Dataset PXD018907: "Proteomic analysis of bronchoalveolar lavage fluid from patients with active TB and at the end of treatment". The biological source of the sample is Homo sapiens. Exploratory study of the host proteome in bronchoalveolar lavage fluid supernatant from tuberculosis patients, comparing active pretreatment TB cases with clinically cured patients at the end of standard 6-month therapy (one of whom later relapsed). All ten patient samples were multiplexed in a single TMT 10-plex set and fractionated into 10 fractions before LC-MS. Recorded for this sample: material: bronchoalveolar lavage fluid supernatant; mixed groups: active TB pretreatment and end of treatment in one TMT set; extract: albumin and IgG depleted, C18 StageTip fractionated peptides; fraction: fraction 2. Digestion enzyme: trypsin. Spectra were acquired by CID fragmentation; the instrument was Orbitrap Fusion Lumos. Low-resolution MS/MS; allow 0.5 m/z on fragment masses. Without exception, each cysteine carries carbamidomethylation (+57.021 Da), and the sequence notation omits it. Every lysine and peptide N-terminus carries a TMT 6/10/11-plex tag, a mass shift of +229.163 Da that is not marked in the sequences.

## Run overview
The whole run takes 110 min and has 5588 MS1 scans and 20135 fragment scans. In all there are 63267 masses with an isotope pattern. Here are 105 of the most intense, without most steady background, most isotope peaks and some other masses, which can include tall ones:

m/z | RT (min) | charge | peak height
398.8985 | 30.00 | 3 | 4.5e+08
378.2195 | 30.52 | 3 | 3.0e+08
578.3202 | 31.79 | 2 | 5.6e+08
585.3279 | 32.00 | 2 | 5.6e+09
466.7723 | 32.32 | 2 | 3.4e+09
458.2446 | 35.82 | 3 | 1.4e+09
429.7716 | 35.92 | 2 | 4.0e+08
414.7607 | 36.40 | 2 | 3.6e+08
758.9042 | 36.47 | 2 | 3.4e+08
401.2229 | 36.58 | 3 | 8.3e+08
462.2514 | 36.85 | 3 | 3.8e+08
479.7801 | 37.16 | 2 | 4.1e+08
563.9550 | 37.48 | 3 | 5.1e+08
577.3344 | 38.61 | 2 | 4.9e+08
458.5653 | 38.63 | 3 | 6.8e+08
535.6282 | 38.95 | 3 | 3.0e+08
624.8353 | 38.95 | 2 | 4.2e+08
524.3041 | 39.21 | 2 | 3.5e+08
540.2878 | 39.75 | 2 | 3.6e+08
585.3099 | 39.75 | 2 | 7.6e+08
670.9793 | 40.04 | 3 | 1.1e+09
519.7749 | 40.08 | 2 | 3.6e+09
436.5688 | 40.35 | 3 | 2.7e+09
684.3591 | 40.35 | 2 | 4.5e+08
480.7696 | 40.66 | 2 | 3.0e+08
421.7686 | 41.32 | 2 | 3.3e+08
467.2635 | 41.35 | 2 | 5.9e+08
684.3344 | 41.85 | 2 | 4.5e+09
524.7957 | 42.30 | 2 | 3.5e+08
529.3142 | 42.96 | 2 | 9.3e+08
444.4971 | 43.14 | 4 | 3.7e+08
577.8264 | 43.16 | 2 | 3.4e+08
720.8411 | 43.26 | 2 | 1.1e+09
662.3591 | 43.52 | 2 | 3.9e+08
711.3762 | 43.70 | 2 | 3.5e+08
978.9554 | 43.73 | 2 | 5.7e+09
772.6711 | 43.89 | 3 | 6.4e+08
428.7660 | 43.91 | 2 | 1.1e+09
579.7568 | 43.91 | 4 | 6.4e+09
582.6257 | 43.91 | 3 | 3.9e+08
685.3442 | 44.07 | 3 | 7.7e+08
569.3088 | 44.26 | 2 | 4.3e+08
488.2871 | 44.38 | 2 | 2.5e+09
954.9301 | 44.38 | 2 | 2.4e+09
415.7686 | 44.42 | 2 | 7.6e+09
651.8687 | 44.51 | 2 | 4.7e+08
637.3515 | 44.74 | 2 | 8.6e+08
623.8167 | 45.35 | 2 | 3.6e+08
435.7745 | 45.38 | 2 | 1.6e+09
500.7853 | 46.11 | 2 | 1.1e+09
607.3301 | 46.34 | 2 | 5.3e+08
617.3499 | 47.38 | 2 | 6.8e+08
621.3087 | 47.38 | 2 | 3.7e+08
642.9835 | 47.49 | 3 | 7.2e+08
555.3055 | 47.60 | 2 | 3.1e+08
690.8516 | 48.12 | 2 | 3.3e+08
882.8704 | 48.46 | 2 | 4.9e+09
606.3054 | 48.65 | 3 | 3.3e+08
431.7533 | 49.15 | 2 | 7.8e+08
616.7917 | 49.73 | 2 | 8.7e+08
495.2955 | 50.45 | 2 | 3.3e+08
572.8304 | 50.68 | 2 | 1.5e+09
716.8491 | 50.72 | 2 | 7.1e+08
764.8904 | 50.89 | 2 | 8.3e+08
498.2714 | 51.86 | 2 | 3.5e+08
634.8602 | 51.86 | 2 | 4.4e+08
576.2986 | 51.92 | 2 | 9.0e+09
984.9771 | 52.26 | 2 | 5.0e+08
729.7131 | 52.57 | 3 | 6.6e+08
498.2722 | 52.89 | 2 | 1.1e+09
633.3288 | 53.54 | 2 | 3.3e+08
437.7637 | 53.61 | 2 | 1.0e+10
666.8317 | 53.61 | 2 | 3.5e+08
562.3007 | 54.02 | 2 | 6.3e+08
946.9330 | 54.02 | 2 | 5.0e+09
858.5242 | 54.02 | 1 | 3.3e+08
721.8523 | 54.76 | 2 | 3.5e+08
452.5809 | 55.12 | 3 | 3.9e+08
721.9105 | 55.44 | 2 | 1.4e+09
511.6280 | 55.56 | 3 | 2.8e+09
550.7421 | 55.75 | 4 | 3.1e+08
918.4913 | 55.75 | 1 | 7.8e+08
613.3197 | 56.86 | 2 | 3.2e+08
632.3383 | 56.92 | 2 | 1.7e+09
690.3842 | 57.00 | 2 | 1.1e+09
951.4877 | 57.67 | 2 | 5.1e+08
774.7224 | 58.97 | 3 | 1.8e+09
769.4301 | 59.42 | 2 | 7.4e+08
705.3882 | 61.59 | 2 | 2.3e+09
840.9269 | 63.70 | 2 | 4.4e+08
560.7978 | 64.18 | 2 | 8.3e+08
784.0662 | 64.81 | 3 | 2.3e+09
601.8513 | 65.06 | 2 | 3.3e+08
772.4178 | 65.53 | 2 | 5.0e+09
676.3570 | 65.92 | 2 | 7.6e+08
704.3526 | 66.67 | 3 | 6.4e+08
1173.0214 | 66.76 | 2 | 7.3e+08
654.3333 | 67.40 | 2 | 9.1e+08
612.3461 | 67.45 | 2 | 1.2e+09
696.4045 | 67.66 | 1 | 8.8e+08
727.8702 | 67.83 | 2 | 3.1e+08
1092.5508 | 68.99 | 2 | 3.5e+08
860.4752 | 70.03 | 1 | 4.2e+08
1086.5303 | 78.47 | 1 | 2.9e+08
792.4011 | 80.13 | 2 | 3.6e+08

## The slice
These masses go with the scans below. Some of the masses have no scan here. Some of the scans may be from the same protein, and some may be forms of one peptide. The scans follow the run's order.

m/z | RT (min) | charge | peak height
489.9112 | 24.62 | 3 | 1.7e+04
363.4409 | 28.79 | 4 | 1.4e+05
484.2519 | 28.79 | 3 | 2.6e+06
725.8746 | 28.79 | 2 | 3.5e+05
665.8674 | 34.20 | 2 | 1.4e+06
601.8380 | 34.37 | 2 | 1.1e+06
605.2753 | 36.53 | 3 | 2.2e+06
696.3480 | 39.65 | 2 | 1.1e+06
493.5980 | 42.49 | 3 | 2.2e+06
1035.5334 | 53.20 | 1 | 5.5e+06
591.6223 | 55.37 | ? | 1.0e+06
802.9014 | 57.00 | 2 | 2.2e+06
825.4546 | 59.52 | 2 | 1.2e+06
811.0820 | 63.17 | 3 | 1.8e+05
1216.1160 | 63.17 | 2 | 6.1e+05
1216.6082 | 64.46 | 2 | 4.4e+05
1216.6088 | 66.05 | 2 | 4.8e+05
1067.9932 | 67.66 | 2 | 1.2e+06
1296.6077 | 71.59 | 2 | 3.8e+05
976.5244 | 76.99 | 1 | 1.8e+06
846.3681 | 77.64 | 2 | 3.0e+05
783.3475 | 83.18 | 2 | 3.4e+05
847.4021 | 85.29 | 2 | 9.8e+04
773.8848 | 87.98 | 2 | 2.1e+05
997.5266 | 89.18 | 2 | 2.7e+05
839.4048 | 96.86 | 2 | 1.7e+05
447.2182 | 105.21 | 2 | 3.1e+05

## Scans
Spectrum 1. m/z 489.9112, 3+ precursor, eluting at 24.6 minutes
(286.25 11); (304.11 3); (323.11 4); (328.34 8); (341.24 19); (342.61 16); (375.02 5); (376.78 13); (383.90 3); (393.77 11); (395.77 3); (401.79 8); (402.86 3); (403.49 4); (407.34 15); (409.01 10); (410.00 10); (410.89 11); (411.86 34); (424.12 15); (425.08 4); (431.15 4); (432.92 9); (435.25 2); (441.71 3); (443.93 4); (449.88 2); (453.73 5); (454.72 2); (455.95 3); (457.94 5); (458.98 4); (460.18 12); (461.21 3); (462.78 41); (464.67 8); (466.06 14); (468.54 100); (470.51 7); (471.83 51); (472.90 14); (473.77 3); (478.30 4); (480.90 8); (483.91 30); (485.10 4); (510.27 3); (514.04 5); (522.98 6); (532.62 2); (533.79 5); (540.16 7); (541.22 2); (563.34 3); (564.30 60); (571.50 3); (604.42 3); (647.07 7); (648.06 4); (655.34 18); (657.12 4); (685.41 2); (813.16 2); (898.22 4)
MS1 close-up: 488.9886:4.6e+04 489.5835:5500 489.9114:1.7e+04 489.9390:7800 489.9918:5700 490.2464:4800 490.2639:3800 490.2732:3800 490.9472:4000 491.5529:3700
Peptide: GHM[Oxidation]LEN[Deamidated]HVER
P(correct): 95%
Other possibilities: none
From: Inter-alpha-trypsin inhibitor heavy chain H1 (ITIH1, P19827)
Fragment assignments:
ion	m/z
b3++ or y2-H2O	286.25
y2	304.11
y5++	328.34
b4++	342.61
b5++	407.34
b2	424.12
b2 M+1	425.08
p-H2O+++	483.91
y4	540.16
y4 M+1	541.22
y5	655.34

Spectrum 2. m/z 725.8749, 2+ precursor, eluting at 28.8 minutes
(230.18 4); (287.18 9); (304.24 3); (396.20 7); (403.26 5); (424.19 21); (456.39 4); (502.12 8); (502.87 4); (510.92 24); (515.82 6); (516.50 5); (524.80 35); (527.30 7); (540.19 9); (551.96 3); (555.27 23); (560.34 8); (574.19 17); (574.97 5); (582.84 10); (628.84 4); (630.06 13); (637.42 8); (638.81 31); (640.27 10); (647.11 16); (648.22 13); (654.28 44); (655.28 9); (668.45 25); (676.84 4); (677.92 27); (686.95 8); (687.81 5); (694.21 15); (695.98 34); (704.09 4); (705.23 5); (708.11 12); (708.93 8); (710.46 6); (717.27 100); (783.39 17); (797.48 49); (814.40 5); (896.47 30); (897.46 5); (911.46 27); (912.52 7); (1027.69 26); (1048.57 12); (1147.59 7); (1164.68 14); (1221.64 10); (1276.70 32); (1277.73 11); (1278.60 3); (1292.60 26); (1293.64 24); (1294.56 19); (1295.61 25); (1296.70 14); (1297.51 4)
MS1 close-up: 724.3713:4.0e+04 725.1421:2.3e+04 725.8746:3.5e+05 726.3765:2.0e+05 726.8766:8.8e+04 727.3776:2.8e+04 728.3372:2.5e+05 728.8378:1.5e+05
Relative to scan 1, the neutral mass is about 16.98 Da lighter. Recurring here: scan 1's b2, y2 and y4.
Peptide: GHMLENHVER
P(correct): 99%
Other possibilities: none
From: Inter-alpha-trypsin inhibitor heavy chain H1 (ITIH1, P19827)
Fragment assignments:
ion	m/z
b1	287.18
y2	304.24
a2	396.20
y3	403.26
b2	424.19
b7++	524.80
a3	527.30
y4	540.19
b3	555.27
y9++	582.84
y5-NH3	637.42
b9++	638.81
a4	640.27
y5	654.28
y5 M+1	655.28
b4	668.45
p-H2O++	717.27
y6	783.39
b5	797.48
y7	896.47
y7 M+1	897.46
b6	911.46
b6 M+1	912.52
y8	1027.69
b7	1048.57
y9	1164.68
b9	1276.70
b9 M+1	1277.73

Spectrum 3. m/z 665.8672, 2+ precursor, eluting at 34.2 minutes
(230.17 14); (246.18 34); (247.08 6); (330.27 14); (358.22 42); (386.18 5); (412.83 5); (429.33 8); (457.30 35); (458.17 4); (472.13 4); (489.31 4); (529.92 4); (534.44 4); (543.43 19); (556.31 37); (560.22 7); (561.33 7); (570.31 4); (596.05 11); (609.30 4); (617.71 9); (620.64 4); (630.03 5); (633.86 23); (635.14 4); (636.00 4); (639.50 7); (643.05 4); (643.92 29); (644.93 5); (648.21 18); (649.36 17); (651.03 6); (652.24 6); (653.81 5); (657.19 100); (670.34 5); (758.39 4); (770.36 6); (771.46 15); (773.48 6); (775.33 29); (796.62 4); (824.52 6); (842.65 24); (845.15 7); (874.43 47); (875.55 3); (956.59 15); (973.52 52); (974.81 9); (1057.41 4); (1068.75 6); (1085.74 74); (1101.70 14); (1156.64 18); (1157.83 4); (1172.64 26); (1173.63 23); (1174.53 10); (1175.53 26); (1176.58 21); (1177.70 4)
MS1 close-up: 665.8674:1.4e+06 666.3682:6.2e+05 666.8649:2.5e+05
Peptide: QVVNTANEAR
P(correct): 99%
Other possibilities: none
From: Inter-alpha-trypsin inhibitor heavy chain H1 (ITIH1, P19827)
Fragment assignments:
ion	m/z
y2	246.18
a1	330.27
b1	358.22
a2	429.33
b2	457.30
b2 M+1	458.17
y4-NH3	472.13
y4	489.31
b3	556.31
y5	560.22
p-H2O++	657.19
b4	670.34
y7-NH3	758.39
b5	771.46
y7	775.33
b6-H2O	824.52
b6	842.65
y8	874.43
y8 M+1	875.55
b7	956.59
y9	973.52
b8	1085.74
b9	1156.64
b9 M+1	1157.83

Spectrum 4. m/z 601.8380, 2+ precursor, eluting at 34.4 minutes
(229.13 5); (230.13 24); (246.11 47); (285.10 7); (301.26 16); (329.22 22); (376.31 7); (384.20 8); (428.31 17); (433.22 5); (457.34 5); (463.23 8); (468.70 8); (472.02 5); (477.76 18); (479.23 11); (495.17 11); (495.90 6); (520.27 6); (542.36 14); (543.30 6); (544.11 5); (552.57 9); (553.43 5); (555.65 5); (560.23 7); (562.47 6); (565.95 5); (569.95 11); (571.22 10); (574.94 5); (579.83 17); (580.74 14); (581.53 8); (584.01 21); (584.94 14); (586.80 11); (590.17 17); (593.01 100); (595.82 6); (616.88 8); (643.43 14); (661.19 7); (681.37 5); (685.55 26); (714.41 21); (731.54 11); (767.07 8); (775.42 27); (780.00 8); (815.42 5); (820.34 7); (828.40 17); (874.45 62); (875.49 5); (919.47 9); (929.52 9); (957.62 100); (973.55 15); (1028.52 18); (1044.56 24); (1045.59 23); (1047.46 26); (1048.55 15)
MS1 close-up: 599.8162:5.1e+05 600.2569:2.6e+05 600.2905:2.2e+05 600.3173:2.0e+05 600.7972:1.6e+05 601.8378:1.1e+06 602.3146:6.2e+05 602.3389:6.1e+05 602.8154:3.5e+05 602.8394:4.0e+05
Relative to scan 3, the neutral mass is about 128.06 Da lighter. Shared peaks include scan 3's y2, y5, y7 and y8. Moved by the same mass: scan 3's b2 to 329.22 (b1 here), b3 to 428.31 (b2 here), b4 to 542.36 (b3 here), b5 to 643.43 (b4 here), b6 to 714.41 (b5 here).
Peptide: VVNTANEAR
P(correct): 99%
Other possibilities: none
From: Inter-alpha-trypsin inhibitor heavy chain H1 (ITIH1, P19827)
Fragment assignments:
ion	m/z
y2-NH3	229.13
y2	246.11
a1	301.26
b1	329.22
b2	428.31
b3	542.36
y5	560.23
p-H2O++	593.01
b4	643.43
y6	661.19
b5	714.41
y7	775.42
b6	828.40
y8	874.45
y8 M+1	875.49
a7	929.52
b7	957.62
b8	1028.52

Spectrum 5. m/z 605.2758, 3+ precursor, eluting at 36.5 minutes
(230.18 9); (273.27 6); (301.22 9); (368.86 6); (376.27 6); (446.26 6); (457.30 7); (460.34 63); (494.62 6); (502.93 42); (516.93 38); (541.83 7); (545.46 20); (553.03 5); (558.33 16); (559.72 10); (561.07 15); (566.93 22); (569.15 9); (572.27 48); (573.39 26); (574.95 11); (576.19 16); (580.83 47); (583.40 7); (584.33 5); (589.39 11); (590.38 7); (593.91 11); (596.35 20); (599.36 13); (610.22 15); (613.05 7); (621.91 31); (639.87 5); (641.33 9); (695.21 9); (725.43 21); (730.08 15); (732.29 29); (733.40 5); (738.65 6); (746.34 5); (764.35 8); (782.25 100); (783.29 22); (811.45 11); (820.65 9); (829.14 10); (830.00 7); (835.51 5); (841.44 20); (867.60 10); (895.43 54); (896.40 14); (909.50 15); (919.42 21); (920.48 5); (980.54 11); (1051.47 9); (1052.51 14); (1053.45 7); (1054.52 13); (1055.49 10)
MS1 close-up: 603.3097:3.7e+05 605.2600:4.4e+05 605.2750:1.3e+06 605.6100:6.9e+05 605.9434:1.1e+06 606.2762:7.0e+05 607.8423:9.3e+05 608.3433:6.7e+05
Peptide: VQDCYHGDGQSYR
P(correct): 99%
Other possibilities: none
From: Plasminogen (PLG, P00747) (or a close relative)
Fragment assignments:
ion	m/z
a1	301.22
b2	457.30
y8++	460.34
b6++	516.93
y9++	541.83
b7++	545.46
b3	572.27
b8-H2O++	593.91
p-H2O+++	599.36
y5	610.22
y10++	621.91
b10++	695.21
b4	732.29
b4 M+1	733.40
b11++	738.65
y7-H2O	764.35
y7	782.25
y7 M+1	783.29
b12-H2O++	811.45
b12++	820.65
b5	895.43
b5 M+1	896.40
y8	919.42
y8 M+1	920.48

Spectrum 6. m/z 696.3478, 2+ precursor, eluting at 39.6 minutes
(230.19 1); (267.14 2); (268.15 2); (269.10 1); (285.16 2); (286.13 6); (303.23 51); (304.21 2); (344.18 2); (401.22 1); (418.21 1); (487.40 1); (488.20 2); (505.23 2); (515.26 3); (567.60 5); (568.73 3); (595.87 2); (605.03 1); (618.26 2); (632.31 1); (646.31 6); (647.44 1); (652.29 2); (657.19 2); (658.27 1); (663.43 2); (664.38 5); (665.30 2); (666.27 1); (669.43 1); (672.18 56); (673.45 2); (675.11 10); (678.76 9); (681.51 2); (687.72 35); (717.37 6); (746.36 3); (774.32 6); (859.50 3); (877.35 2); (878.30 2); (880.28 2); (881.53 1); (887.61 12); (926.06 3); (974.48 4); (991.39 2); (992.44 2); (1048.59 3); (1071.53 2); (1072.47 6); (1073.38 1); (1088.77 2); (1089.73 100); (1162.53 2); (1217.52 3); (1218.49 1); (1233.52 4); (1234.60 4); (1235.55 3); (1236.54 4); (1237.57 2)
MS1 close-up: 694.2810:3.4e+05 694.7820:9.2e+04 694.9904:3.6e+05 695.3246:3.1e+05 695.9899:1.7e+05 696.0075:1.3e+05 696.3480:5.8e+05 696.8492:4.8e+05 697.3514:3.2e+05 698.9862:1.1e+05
Peptide: NGNMAGISDQR
P(correct): 99%
Other possibilities: none
From: Heparin cofactor 2 (SERPIND1, P05546)
Fragment assignments:
ion	m/z
y2-H2O	285.16
y2-NH3	286.13
y2	303.23
b1	344.18
y3	418.21
y4	505.23
b3	515.26
b4	646.31
b4 M+1	647.44
p-H2O++	687.72
b5	717.37
b6	774.32
b7	887.61
b8	974.48
y10	1048.59
b9-H2O	1071.53
b9-NH3	1072.47
b9-NH3 M+1	1073.38
b10	1217.52
b10 M+1	1218.49

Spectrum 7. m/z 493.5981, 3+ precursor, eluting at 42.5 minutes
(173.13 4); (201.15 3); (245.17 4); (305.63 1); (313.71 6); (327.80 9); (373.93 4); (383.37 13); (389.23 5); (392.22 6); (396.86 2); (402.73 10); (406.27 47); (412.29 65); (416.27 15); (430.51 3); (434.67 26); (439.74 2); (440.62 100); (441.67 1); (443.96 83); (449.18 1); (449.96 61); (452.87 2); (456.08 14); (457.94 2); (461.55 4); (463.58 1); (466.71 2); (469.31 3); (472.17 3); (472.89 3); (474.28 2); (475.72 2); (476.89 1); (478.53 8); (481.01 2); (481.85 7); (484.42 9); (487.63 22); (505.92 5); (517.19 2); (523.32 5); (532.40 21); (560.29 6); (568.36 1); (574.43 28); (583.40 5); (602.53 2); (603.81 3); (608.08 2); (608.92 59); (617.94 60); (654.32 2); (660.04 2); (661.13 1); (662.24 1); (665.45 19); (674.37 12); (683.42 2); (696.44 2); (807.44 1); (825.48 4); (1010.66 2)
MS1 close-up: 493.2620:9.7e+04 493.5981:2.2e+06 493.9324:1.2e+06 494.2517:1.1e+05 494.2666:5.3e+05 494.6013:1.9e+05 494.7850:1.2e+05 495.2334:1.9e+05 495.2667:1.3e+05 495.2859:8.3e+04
Peptide: GETHEQVHSIL
P(correct): 99%
Other possibilities: none
From: Heparin cofactor 2 (SERPIND1, P05546)
Fragment assignments:
ion	m/z
y2	245.17
b4++	327.80
b5-H2O++ or b8+++	383.37
b9+++	412.29
b2	416.27
b10+++	449.96
b6++	456.08
y4	469.31
y8++	481.85
p-H2O+++	487.63
b7++	505.92
y9++	532.40
y5	568.36
b8++	574.43
b9-H2O++	608.92
b9++	617.94
b4	654.32
b10-H2O++	665.45
b10++	674.37
y6	696.44
y7	825.48

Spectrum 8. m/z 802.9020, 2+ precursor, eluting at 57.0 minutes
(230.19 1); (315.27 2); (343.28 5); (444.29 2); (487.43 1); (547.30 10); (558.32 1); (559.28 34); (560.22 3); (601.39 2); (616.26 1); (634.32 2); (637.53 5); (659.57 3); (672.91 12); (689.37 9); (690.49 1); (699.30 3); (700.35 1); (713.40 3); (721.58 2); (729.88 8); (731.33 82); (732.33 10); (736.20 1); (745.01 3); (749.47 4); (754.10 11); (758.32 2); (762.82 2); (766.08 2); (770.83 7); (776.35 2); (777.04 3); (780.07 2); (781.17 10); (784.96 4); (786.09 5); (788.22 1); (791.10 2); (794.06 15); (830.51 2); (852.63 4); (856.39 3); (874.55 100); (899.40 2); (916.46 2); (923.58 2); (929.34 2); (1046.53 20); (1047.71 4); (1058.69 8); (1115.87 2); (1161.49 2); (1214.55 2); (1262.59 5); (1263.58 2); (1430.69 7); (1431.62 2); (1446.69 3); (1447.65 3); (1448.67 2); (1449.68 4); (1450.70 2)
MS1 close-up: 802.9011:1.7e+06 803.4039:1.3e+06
Peptide: LTDGDPTEGVTDR
P(correct): 99%
Other possibilities: none
From: Inter-alpha-trypsin inhibitor heavy chain H1 (ITIH1, P19827)
Fragment assignments:
ion	m/z
a1	315.27
b1	343.28
b2	444.29
y5	547.30
b3	559.28
b3 M+1	560.22
b5-H2O	713.40
b5	731.33
b5 M+1	732.33
p-H2O++	794.06
y8-H2O	856.39
y8	874.55
y10	1046.53
y10 M+1	1047.71
b8	1058.69
y12	1262.59
y12 M+1	1263.58
b12	1430.69
b12 M+1	1431.62

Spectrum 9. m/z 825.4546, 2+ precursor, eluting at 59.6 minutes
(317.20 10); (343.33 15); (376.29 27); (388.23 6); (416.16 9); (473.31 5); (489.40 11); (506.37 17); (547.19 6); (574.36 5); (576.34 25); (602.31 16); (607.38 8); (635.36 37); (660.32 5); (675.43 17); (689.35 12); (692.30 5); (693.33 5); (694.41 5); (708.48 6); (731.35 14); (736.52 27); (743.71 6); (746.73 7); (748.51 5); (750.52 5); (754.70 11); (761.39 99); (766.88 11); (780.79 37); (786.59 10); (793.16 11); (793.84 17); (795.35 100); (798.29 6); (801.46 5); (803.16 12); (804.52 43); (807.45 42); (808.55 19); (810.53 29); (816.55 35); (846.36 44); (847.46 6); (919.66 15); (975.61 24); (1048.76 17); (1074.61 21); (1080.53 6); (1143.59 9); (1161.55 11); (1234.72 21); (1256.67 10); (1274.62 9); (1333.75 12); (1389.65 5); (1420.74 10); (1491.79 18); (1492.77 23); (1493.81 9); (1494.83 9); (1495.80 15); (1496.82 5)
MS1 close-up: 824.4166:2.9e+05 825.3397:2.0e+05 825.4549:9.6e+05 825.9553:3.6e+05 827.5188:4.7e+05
Peptide: SVGEEDEVSIK
P(correct): 99%
Other possibilities: none
From: GDP-L-fucose synthase (GFUS, Q13630)
Fragment assignments:
ion	m/z
b1	317.20
y1	376.29
a2	388.23
b2	416.16
b3	473.31
y2	489.40
a4	574.36
y3	576.34
b4	602.31
y4	675.43
b5	731.35
y5-H2O	786.59
y5	804.52
p-H2O++	816.55
b6	846.36
b6 M+1	847.46
y6	919.66
b7	975.61
y7	1048.76
b8	1074.61
b9-H2O	1143.59
b9	1161.55
y9	1234.72
b10-H2O	1256.67
b10	1274.62
y10	1333.75

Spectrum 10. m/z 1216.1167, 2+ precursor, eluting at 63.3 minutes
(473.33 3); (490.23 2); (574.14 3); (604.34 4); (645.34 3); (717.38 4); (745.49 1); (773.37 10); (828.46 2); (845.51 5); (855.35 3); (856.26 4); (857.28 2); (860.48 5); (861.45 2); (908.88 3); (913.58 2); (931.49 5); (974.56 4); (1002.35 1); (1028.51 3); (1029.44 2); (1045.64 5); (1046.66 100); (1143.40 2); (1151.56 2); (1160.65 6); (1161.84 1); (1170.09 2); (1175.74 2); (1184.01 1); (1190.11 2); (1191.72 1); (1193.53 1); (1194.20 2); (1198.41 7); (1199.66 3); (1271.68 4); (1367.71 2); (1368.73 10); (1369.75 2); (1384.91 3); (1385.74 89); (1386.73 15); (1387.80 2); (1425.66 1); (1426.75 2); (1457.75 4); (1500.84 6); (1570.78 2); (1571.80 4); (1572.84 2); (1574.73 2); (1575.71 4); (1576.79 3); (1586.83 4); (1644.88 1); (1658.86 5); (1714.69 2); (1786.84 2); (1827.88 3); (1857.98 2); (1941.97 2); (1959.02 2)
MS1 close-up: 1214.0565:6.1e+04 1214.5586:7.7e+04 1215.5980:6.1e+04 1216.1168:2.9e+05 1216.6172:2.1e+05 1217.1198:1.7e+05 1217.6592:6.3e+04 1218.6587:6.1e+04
Peptide: GGETAQSADPQWEQLNNK
P(correct): 99%
Other possibilities: none
From: Heparin cofactor 2 (SERPIND1, P05546)
Fragment assignments:
ion	m/z
y3	604.34
b5	645.34
y4	717.38
b6	773.37
y5-NH3	828.46
y5	845.51
b7	860.48
b7 M+1	861.45
b8	931.49
y6	974.56
b9-H2O	1028.51
b9	1046.66
y7	1160.65
y7 M+1	1161.84
y9-H2O	1367.71
y9-NH3	1368.73
y9-NH3 M+1	1369.75
y9	1385.74
y9 M+1	1386.73
b12	1457.75
y10	1500.84
y11	1571.80
y11 M+1	1572.84
b13	1586.83
y12	1658.86
b14	1714.69
y13	1786.84
b15	1827.88

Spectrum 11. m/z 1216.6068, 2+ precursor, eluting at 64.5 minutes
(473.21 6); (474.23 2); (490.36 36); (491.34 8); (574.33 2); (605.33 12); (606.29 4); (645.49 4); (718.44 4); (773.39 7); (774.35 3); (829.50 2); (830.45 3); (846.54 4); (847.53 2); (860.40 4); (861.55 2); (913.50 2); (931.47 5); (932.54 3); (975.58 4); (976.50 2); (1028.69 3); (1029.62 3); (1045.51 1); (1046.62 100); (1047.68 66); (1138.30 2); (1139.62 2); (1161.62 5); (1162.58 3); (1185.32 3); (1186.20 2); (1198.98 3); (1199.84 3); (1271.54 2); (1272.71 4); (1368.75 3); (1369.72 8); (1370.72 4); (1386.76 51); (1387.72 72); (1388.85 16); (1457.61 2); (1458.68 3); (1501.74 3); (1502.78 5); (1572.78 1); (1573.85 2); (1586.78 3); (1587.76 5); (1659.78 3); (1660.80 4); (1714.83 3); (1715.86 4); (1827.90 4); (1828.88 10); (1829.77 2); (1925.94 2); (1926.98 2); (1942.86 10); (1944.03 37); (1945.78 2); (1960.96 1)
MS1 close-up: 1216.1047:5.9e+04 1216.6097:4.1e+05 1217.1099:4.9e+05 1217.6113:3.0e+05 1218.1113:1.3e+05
Compared with scan 10, this peptide measures about 0.98 Da heavier. The peaks in common include that scan's b6, b7, b8, b9, b12, b13, b14 and b15.
Peptide: GGETAQSADPQWEQLN[Deamidated]NK
P(correct): 95%
Other possibilities: none
From: Heparin cofactor 2 (SERPIND1, P05546)
Fragment assignments:
ion	m/z
b3	473.21
b3 M+1	474.23
y2	490.36
y2 M+1	491.34
b4	574.33
y3	605.33
y3 M+1	606.29
b5	645.49
y4	718.44
b6	773.39
b6 M+1	774.35
y5-NH3	829.50
y12++	830.45
y5	846.54
y5 M+1	847.53
b7	860.40
b7 M+1	861.55
b8-H2O	913.50
b8	931.47
b8 M+1	932.54
y6	975.58
y6 M+1	976.50
b9-NH3	1029.62
b9	1046.62
b9 M+1	1047.68
y7	1161.62
y7 M+1	1162.58
y8-NH3	1272.71
y9-H2O	1368.75
y9-NH3	1369.72
y9-NH3 M+1	1370.72
y9	1386.76
b12	1457.61
y10	1501.74
y11	1572.78
b13	1586.78
y12	1659.78
y12 M+1	1660.80
b14	1714.83
b15	1827.90
b16-NH3	1925.94
b16-NH3 M+1	1926.98
b16	1942.86

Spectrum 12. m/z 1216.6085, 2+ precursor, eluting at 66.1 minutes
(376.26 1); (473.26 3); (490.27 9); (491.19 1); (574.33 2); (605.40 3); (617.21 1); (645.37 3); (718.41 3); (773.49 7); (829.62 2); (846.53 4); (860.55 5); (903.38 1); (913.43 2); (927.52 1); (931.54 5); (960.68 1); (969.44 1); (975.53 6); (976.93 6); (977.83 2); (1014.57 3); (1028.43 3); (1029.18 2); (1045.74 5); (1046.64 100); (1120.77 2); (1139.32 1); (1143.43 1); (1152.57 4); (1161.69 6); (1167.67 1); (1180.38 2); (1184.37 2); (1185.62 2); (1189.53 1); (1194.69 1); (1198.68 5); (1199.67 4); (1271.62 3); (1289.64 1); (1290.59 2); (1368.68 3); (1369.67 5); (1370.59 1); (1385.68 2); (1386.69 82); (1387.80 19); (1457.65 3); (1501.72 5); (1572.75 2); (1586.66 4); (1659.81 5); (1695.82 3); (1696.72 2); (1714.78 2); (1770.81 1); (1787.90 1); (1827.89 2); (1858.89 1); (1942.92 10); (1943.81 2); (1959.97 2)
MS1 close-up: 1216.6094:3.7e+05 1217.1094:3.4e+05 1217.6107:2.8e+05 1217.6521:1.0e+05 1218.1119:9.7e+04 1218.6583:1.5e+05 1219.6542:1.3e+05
Same precursor as scan 11, but 2 min later. The peaks in common include scan 11's y4, y5, y6, y7, y9, y10, y11 and y12.
Peptide: GGETAQSADPQWEQLN[Deamidated]NK
P(correct): 95%
Other possibilities: none
From: Heparin cofactor 2 (SERPIND1, P05546)
Fragment assignments:
ion	m/z
y1	376.26
y2	490.27
y2 M+1	491.19
b4	574.33
y3	605.40
b5	645.37
y4	718.41
b6	773.49
y5-NH3	829.62
y5	846.53
b7	860.55
b8-H2O	913.43
b8	931.54
y6	975.53
b9-H2O	1028.43
b9	1046.64
y7	1161.69
b11	1271.62
y8	1289.64
y9-H2O	1368.68
y9-NH3	1369.67
y9-NH3 M+1	1370.59
y9	1386.69
y9 M+1	1387.80
b12	1457.65
y10	1501.72
y11	1572.75
b13	1586.66
y12	1659.81
b14	1714.78
b15	1827.89
b16	1942.92
b16 M+1	1943.81

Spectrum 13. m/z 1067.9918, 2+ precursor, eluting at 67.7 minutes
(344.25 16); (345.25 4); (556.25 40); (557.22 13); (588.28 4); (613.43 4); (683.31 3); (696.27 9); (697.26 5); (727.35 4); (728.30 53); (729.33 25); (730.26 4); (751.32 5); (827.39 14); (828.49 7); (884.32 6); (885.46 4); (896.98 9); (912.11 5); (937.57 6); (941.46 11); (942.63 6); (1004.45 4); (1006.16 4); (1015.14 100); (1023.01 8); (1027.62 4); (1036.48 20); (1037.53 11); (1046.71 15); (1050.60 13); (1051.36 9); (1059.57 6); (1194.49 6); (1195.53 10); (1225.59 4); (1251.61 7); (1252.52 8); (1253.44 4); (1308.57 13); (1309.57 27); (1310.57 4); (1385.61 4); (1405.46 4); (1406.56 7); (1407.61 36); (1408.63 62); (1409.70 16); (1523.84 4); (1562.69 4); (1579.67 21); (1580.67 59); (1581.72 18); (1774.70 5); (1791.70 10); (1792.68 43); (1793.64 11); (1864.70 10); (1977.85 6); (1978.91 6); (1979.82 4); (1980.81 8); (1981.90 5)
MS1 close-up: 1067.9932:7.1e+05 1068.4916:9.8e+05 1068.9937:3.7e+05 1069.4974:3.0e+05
Peptide: NPDGDVGGPWCYTTNPR
P(correct): 99%
Other possibilities: none
From: Plasminogen (PLG, P00747)
Fragment assignments:
ion	m/z
b1	344.25
b3	556.25
b3 M+1	557.22
y5	588.28
b4	613.43
b5	728.30
b5 M+1	729.33
y6	751.32
b6	827.39
b6 M+1	828.49
b7	884.32
b7 M+1	885.46
b8	941.46
b8 M+1	942.63
y9	1194.49
y10	1251.61
y11	1308.57
y12	1407.61
y14-NH3	1562.69
y14	1579.67
y16-NH3	1774.70
y16	1791.70

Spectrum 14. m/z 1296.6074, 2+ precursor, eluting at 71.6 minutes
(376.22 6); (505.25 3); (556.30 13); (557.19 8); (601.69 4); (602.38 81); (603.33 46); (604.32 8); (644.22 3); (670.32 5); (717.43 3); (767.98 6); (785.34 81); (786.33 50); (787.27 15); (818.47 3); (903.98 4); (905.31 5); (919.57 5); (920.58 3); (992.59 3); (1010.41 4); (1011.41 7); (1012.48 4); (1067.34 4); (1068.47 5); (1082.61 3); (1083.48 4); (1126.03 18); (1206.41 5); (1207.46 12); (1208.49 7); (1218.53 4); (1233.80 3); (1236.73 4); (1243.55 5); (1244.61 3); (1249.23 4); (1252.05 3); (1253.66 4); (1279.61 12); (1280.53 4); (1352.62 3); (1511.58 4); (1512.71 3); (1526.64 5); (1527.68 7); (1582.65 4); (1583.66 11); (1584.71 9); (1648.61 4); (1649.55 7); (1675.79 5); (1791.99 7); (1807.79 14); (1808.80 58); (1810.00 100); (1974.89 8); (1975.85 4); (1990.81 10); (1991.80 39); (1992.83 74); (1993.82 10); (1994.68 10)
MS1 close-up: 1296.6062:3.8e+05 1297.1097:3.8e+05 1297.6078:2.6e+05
Peptide: NPDNDPQGPWCYTTDPEK
P(correct): 98%
Other possibilities: none
From: Plasminogen (PLG, P00747)
Fragment assignments:
ion	m/z
y1	376.22
y2	505.25
b3	556.30
y3	602.38
b4	670.32
y4	717.43
b5	785.34
b5 M+1	786.33
y5	818.47
y6	919.57
y6 M+1	920.58
b7-H2O	992.59
b7	1010.41
y7	1082.61
y11	1582.65
y13	1807.79
b15	1990.81

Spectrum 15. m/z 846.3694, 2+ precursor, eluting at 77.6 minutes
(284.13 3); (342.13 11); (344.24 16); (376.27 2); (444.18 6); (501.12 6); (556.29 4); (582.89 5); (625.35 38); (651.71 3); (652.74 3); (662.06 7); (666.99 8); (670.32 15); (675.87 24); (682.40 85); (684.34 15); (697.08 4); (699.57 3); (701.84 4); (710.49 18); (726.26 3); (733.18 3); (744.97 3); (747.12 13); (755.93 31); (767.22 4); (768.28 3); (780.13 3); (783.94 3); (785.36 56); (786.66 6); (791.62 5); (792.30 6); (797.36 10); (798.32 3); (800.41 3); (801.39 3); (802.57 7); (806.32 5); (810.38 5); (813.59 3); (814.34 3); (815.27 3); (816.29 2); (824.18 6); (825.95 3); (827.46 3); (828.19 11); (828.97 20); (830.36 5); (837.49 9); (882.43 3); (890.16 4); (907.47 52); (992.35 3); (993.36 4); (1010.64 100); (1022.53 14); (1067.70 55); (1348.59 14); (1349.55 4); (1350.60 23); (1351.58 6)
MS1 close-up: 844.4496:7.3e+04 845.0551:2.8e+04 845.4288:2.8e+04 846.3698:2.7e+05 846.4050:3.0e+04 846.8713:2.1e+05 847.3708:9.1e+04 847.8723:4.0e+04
Against scan 14, this peptide measures about 900.48 Da lighter. Shared peaks include scan 14's b3, b4, b5 and b7. Shifted by that mass: scan 14's y11 to 682.40 (y5 here), y13 to 907.47 (y7 here).
Peptide: NPDNDPQGPWCY
P(correct): 99%
Other possibilities: none
From: Plasminogen (PLG, P00747)
Fragment assignments:
ion	m/z
y2	342.13
b1	344.24
b3	556.29
y4	625.35
b4	670.32
y5	682.40
b5	785.36
y6	810.38
p-H2O++	837.49
b6	882.43
y7	907.47
b7	1010.64
y8	1022.53
b8	1067.70
y11	1348.59
y11 M+1	1349.55
b10	1350.60
b10 M+1	1351.58

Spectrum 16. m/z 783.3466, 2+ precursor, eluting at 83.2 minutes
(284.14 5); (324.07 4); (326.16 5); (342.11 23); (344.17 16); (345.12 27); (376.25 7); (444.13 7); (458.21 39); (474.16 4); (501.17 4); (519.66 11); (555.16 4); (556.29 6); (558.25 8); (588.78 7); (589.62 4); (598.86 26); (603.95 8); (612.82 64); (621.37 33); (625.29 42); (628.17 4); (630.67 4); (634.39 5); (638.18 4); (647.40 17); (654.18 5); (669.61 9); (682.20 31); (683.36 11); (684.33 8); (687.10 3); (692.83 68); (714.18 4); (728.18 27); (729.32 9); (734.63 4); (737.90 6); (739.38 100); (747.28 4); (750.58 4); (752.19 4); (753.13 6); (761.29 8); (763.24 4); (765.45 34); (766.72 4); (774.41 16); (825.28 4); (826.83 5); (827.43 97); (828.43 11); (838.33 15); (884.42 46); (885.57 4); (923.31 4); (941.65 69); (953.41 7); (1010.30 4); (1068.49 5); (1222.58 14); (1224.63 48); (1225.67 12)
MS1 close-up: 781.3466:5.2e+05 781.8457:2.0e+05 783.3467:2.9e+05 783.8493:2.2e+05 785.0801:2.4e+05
Relative to scan 13, this peptide measures about 569.29 Da lighter. Shared peaks include scan 13's b1, b3, b5, b6, b7 and b8. Moved by the same mass: that scan's y9 to 625.29 (y4 here), y10 to 682.20 (y5 here), y11 to 739.38 (y6 here), y12 to 838.33 (y7 here), y14 to 1010.30 (y9 here).
Peptide: NPDGDVGGPWCY
P(correct): 99%
Other possibilities: none
From: Plasminogen (PLG, P00747)
Fragment assignments:
ion	m/z
y2-H2O	324.07
y2	342.11
b1	344.17
b3	556.29
y4	625.29
y5	682.20
y5 M+1	683.36
b5	728.18
b5 M+1	729.32
y6	739.38
p-H2O++	774.41
b6	827.43
b6 M+1	828.43
y7	838.33
b7	884.42
b7 M+1	885.57
b8-H2O	923.31
b8	941.65
y8	953.41
y9	1010.30
y11	1222.58
b10	1224.63
b10 M+1	1225.67

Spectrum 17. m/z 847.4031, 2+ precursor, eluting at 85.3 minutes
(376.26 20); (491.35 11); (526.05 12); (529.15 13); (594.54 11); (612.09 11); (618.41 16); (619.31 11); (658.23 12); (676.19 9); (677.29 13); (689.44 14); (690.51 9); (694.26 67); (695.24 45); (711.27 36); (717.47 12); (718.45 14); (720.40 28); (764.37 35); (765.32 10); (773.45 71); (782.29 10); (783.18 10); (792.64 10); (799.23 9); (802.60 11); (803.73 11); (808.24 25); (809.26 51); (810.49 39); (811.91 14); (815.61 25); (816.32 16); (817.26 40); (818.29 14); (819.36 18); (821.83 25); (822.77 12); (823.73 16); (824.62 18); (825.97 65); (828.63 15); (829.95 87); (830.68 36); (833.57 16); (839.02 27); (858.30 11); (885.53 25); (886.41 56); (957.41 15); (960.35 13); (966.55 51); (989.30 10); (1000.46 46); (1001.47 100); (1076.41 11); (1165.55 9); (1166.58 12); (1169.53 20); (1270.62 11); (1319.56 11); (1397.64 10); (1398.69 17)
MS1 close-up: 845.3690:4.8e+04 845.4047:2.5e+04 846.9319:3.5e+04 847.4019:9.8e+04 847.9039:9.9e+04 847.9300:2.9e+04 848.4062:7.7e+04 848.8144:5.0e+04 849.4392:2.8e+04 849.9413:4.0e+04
Peptide: DALENIDPATQMM[Oxidation]
P(correct): 45%
Other possibilities: DALENIDPATQM[Oxidation]M (confidence 5%)
Positional isomers that this scan does not fully resolve.
From: Heparin cofactor 2 (SERPIND1, P05546), if the peptide is right
Fragment assignments for the leading candidate:
ion	m/z
y4	526.05
b3	529.15
b4	658.23
y6-H2O	676.19
y6-NH3	677.29
y6	694.26
y7	809.26
b6	885.53
b7	1000.46
y10	1165.55
b11	1397.64

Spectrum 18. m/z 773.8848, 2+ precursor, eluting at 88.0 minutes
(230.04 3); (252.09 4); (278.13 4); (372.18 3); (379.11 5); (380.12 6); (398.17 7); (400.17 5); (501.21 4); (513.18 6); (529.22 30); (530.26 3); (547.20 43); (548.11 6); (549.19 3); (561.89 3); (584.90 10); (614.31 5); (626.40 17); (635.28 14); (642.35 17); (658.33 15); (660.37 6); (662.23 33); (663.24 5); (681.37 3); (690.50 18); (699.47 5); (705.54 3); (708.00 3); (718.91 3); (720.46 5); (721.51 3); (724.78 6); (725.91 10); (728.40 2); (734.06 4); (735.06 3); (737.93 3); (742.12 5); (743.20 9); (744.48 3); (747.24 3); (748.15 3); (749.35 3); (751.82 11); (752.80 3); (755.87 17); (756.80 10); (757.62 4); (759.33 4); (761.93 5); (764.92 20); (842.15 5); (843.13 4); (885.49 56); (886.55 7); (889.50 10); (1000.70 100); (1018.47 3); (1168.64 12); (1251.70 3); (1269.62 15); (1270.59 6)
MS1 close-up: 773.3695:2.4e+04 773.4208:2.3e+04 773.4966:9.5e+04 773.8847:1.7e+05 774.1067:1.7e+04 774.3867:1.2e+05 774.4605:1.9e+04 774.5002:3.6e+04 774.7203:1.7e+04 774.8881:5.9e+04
Peptide: DALENIDPATQM
P(correct): 99%
Other possibilities: none
From: Heparin cofactor 2 (SERPIND1, P05546)
Fragment assignments:
ion	m/z
y2	278.13
y3	379.11
b2-H2O	398.17
a3	501.21
b3	529.22
y5	547.20
y5 M+1	548.11
b4	658.33
y6	662.23
y6 M+1	663.24
p-H2O++	764.92
b6	885.49
b6 M+1	886.55
y8	889.50
y9	1018.47
b9	1168.64
b10-H2O	1251.70
b10	1269.62
b10 M+1	1270.59

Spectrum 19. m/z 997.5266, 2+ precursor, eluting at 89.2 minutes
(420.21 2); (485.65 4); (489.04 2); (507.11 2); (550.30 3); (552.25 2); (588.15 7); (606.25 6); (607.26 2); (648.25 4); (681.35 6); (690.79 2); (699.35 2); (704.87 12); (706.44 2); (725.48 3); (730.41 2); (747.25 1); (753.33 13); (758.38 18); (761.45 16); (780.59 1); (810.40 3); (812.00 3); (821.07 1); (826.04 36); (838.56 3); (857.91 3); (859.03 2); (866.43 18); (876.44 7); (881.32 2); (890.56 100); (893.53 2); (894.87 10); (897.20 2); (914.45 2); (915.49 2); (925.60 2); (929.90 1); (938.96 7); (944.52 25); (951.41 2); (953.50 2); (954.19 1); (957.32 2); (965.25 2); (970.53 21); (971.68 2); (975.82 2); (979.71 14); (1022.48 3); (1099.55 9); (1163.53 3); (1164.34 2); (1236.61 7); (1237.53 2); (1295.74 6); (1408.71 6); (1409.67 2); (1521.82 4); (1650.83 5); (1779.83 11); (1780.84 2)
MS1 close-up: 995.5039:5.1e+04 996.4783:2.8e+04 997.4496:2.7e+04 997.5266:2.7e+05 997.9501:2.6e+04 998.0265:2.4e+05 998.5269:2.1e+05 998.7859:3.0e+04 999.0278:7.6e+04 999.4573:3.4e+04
Peptide: AWRDPDEPVLLEEPV
P(correct): 99%
Other possibilities: none
From: Aldo-keto reductase family 1 member A1 (AKR1A1, P14550)
Fragment assignments:
ion	m/z
b7++	550.30
y6-H2O	681.35
y6	699.35
b10++	704.87
b4	758.38
b11++	761.45
b12++	826.04
b13++	890.56
b14++	938.96
b6-NH3	953.50
b6	970.53
b6 M+1	971.68
b7	1099.55
y11	1236.61
y11 M+1	1237.53
b9	1295.74
b10	1408.71
b10 M+1	1409.67
b11	1521.82
b12	1650.83
b13	1779.83
b13 M+1	1780.84

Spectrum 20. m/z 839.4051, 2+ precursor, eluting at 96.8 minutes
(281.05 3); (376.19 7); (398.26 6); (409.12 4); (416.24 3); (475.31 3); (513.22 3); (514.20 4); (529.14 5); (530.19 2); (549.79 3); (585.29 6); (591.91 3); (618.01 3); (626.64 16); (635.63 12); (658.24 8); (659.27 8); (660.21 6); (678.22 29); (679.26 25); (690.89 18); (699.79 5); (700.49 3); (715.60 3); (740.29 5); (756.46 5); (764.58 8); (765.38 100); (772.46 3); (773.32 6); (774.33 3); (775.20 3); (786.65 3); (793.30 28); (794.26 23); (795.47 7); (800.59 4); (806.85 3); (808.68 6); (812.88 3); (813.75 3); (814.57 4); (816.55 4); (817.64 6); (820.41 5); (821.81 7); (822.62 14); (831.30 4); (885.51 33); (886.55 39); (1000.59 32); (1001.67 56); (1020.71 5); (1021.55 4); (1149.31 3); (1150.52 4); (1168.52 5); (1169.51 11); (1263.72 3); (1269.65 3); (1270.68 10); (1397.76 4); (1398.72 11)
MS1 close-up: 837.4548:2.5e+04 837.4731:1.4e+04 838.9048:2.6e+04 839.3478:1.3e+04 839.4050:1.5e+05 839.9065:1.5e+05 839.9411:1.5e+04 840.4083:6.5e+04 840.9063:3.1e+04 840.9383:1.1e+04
Relative to scan 18, the neutral mass is about 131.04 Da heavier. Shared peaks include that scan's b3, b4, b6, b9 and b10. Moved by the same mass: that scan's y2 to 409.12 (y3 here), y5 to 678.22 (y6 here), y6 to 793.30 (y7 here).
Peptide: DALENIDPATQMM
P(correct): 99%
Other possibilities: none
From: Heparin cofactor 2 (SERPIND1, P05546)
Fragment assignments:
ion	m/z
y2	281.05
b2-H2O	398.26
y3	409.12
b2	416.24
b3	529.14
b4	658.24
y6	678.22
b5	772.46
y7-H2O	775.20
y7	793.30
b6	885.51
b7	1000.59
b9-H2O	1150.52
b9	1168.52
b10	1269.65
b11	1397.76

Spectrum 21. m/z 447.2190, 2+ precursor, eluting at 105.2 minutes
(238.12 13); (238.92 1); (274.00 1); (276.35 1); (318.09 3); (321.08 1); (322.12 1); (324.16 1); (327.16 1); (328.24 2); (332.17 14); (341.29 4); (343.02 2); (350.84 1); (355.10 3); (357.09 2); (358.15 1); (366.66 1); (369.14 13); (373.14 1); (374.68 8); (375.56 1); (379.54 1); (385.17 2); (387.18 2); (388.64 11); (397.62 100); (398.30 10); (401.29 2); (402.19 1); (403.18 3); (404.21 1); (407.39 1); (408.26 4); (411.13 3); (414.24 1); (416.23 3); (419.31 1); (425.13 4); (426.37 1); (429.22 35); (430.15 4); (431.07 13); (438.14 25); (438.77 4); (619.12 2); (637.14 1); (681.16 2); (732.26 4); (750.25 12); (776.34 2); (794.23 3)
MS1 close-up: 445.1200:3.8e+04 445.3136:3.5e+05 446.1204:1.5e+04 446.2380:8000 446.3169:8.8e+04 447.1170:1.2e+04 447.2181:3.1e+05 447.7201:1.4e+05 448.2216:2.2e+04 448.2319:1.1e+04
Peptide: not identified

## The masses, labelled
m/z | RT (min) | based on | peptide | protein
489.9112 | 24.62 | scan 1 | GHM[Oxidation]LEN[Deamidated]HVER | ITIH1
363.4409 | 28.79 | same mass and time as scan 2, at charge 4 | GHMLENHVER | ITIH1
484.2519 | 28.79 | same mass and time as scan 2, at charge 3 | GHMLENHVER | ITIH1
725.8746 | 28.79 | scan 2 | GHMLENHVER | ITIH1
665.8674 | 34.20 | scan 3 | QVVNTANEAR | ITIH1
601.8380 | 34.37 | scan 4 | VVNTANEAR | ITIH1
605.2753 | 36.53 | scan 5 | VQDCYHGDGQSYR | PLG (or a close relative)
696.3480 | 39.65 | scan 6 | NGNMAGISDQR | SERPIND1
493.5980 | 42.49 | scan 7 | GETHEQVHSIL | SERPIND1
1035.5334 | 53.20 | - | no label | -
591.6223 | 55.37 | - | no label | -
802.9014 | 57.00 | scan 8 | LTDGDPTEGVTDR | ITIH1
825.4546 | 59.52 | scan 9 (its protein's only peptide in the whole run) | SVGEEDEVSIK | GFUS (rests on one peptide)
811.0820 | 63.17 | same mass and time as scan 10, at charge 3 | GGETAQSADPQWEQLNNK | SERPIND1
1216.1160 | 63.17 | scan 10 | GGETAQSADPQWEQLNNK | SERPIND1
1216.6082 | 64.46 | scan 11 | GGETAQSADPQWEQLN[Deamidated]NK | SERPIND1
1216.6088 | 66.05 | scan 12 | GGETAQSADPQWEQLN[Deamidated]NK | SERPIND1
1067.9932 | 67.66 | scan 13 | NPDGDVGGPWCYTTNPR | PLG
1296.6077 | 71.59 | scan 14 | NPDNDPQGPWCYTTDPEK | PLG
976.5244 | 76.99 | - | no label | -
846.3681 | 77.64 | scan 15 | NPDNDPQGPWCY | PLG
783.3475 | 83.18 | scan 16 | NPDGDVGGPWCY | PLG
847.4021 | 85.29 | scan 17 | DALENIDPATQMM[Oxidation] (only a guess) | SERPIND1, if the peptide is right
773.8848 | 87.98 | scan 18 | DALENIDPATQM | SERPIND1
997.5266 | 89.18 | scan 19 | AWRDPDEPVLLEEPV | AKR1A1
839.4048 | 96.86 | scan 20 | DALENIDPATQMM | SERPIND1
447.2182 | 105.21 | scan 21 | no label | -

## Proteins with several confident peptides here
- Scans 1, 2, 3, 4 and 8: 4 peptides of Inter-alpha-trypsin inhibitor heavy chain H1 (ITIH1, P19827). These scans cover residues 74-83, 401-413 and 555-564 of its 911 residues.
- Scans 5, 13, 14, 15 and 16: 5 peptides of Plasminogen (PLG, P00747). These scans cover residues 154-171, 374-386 and 533-549 of its 810 residues. 1 of the peptides could also come from a close relative.
- Scans 6, 7, 10, 11, 12, 18 and 20: 5 peptides of Heparin cofactor 2 (SERPIND1, P05546). These scans cover residues 31-48, 171-181, 276-288 and 421-431 of its 499 residues. Scan 17 may belong here too.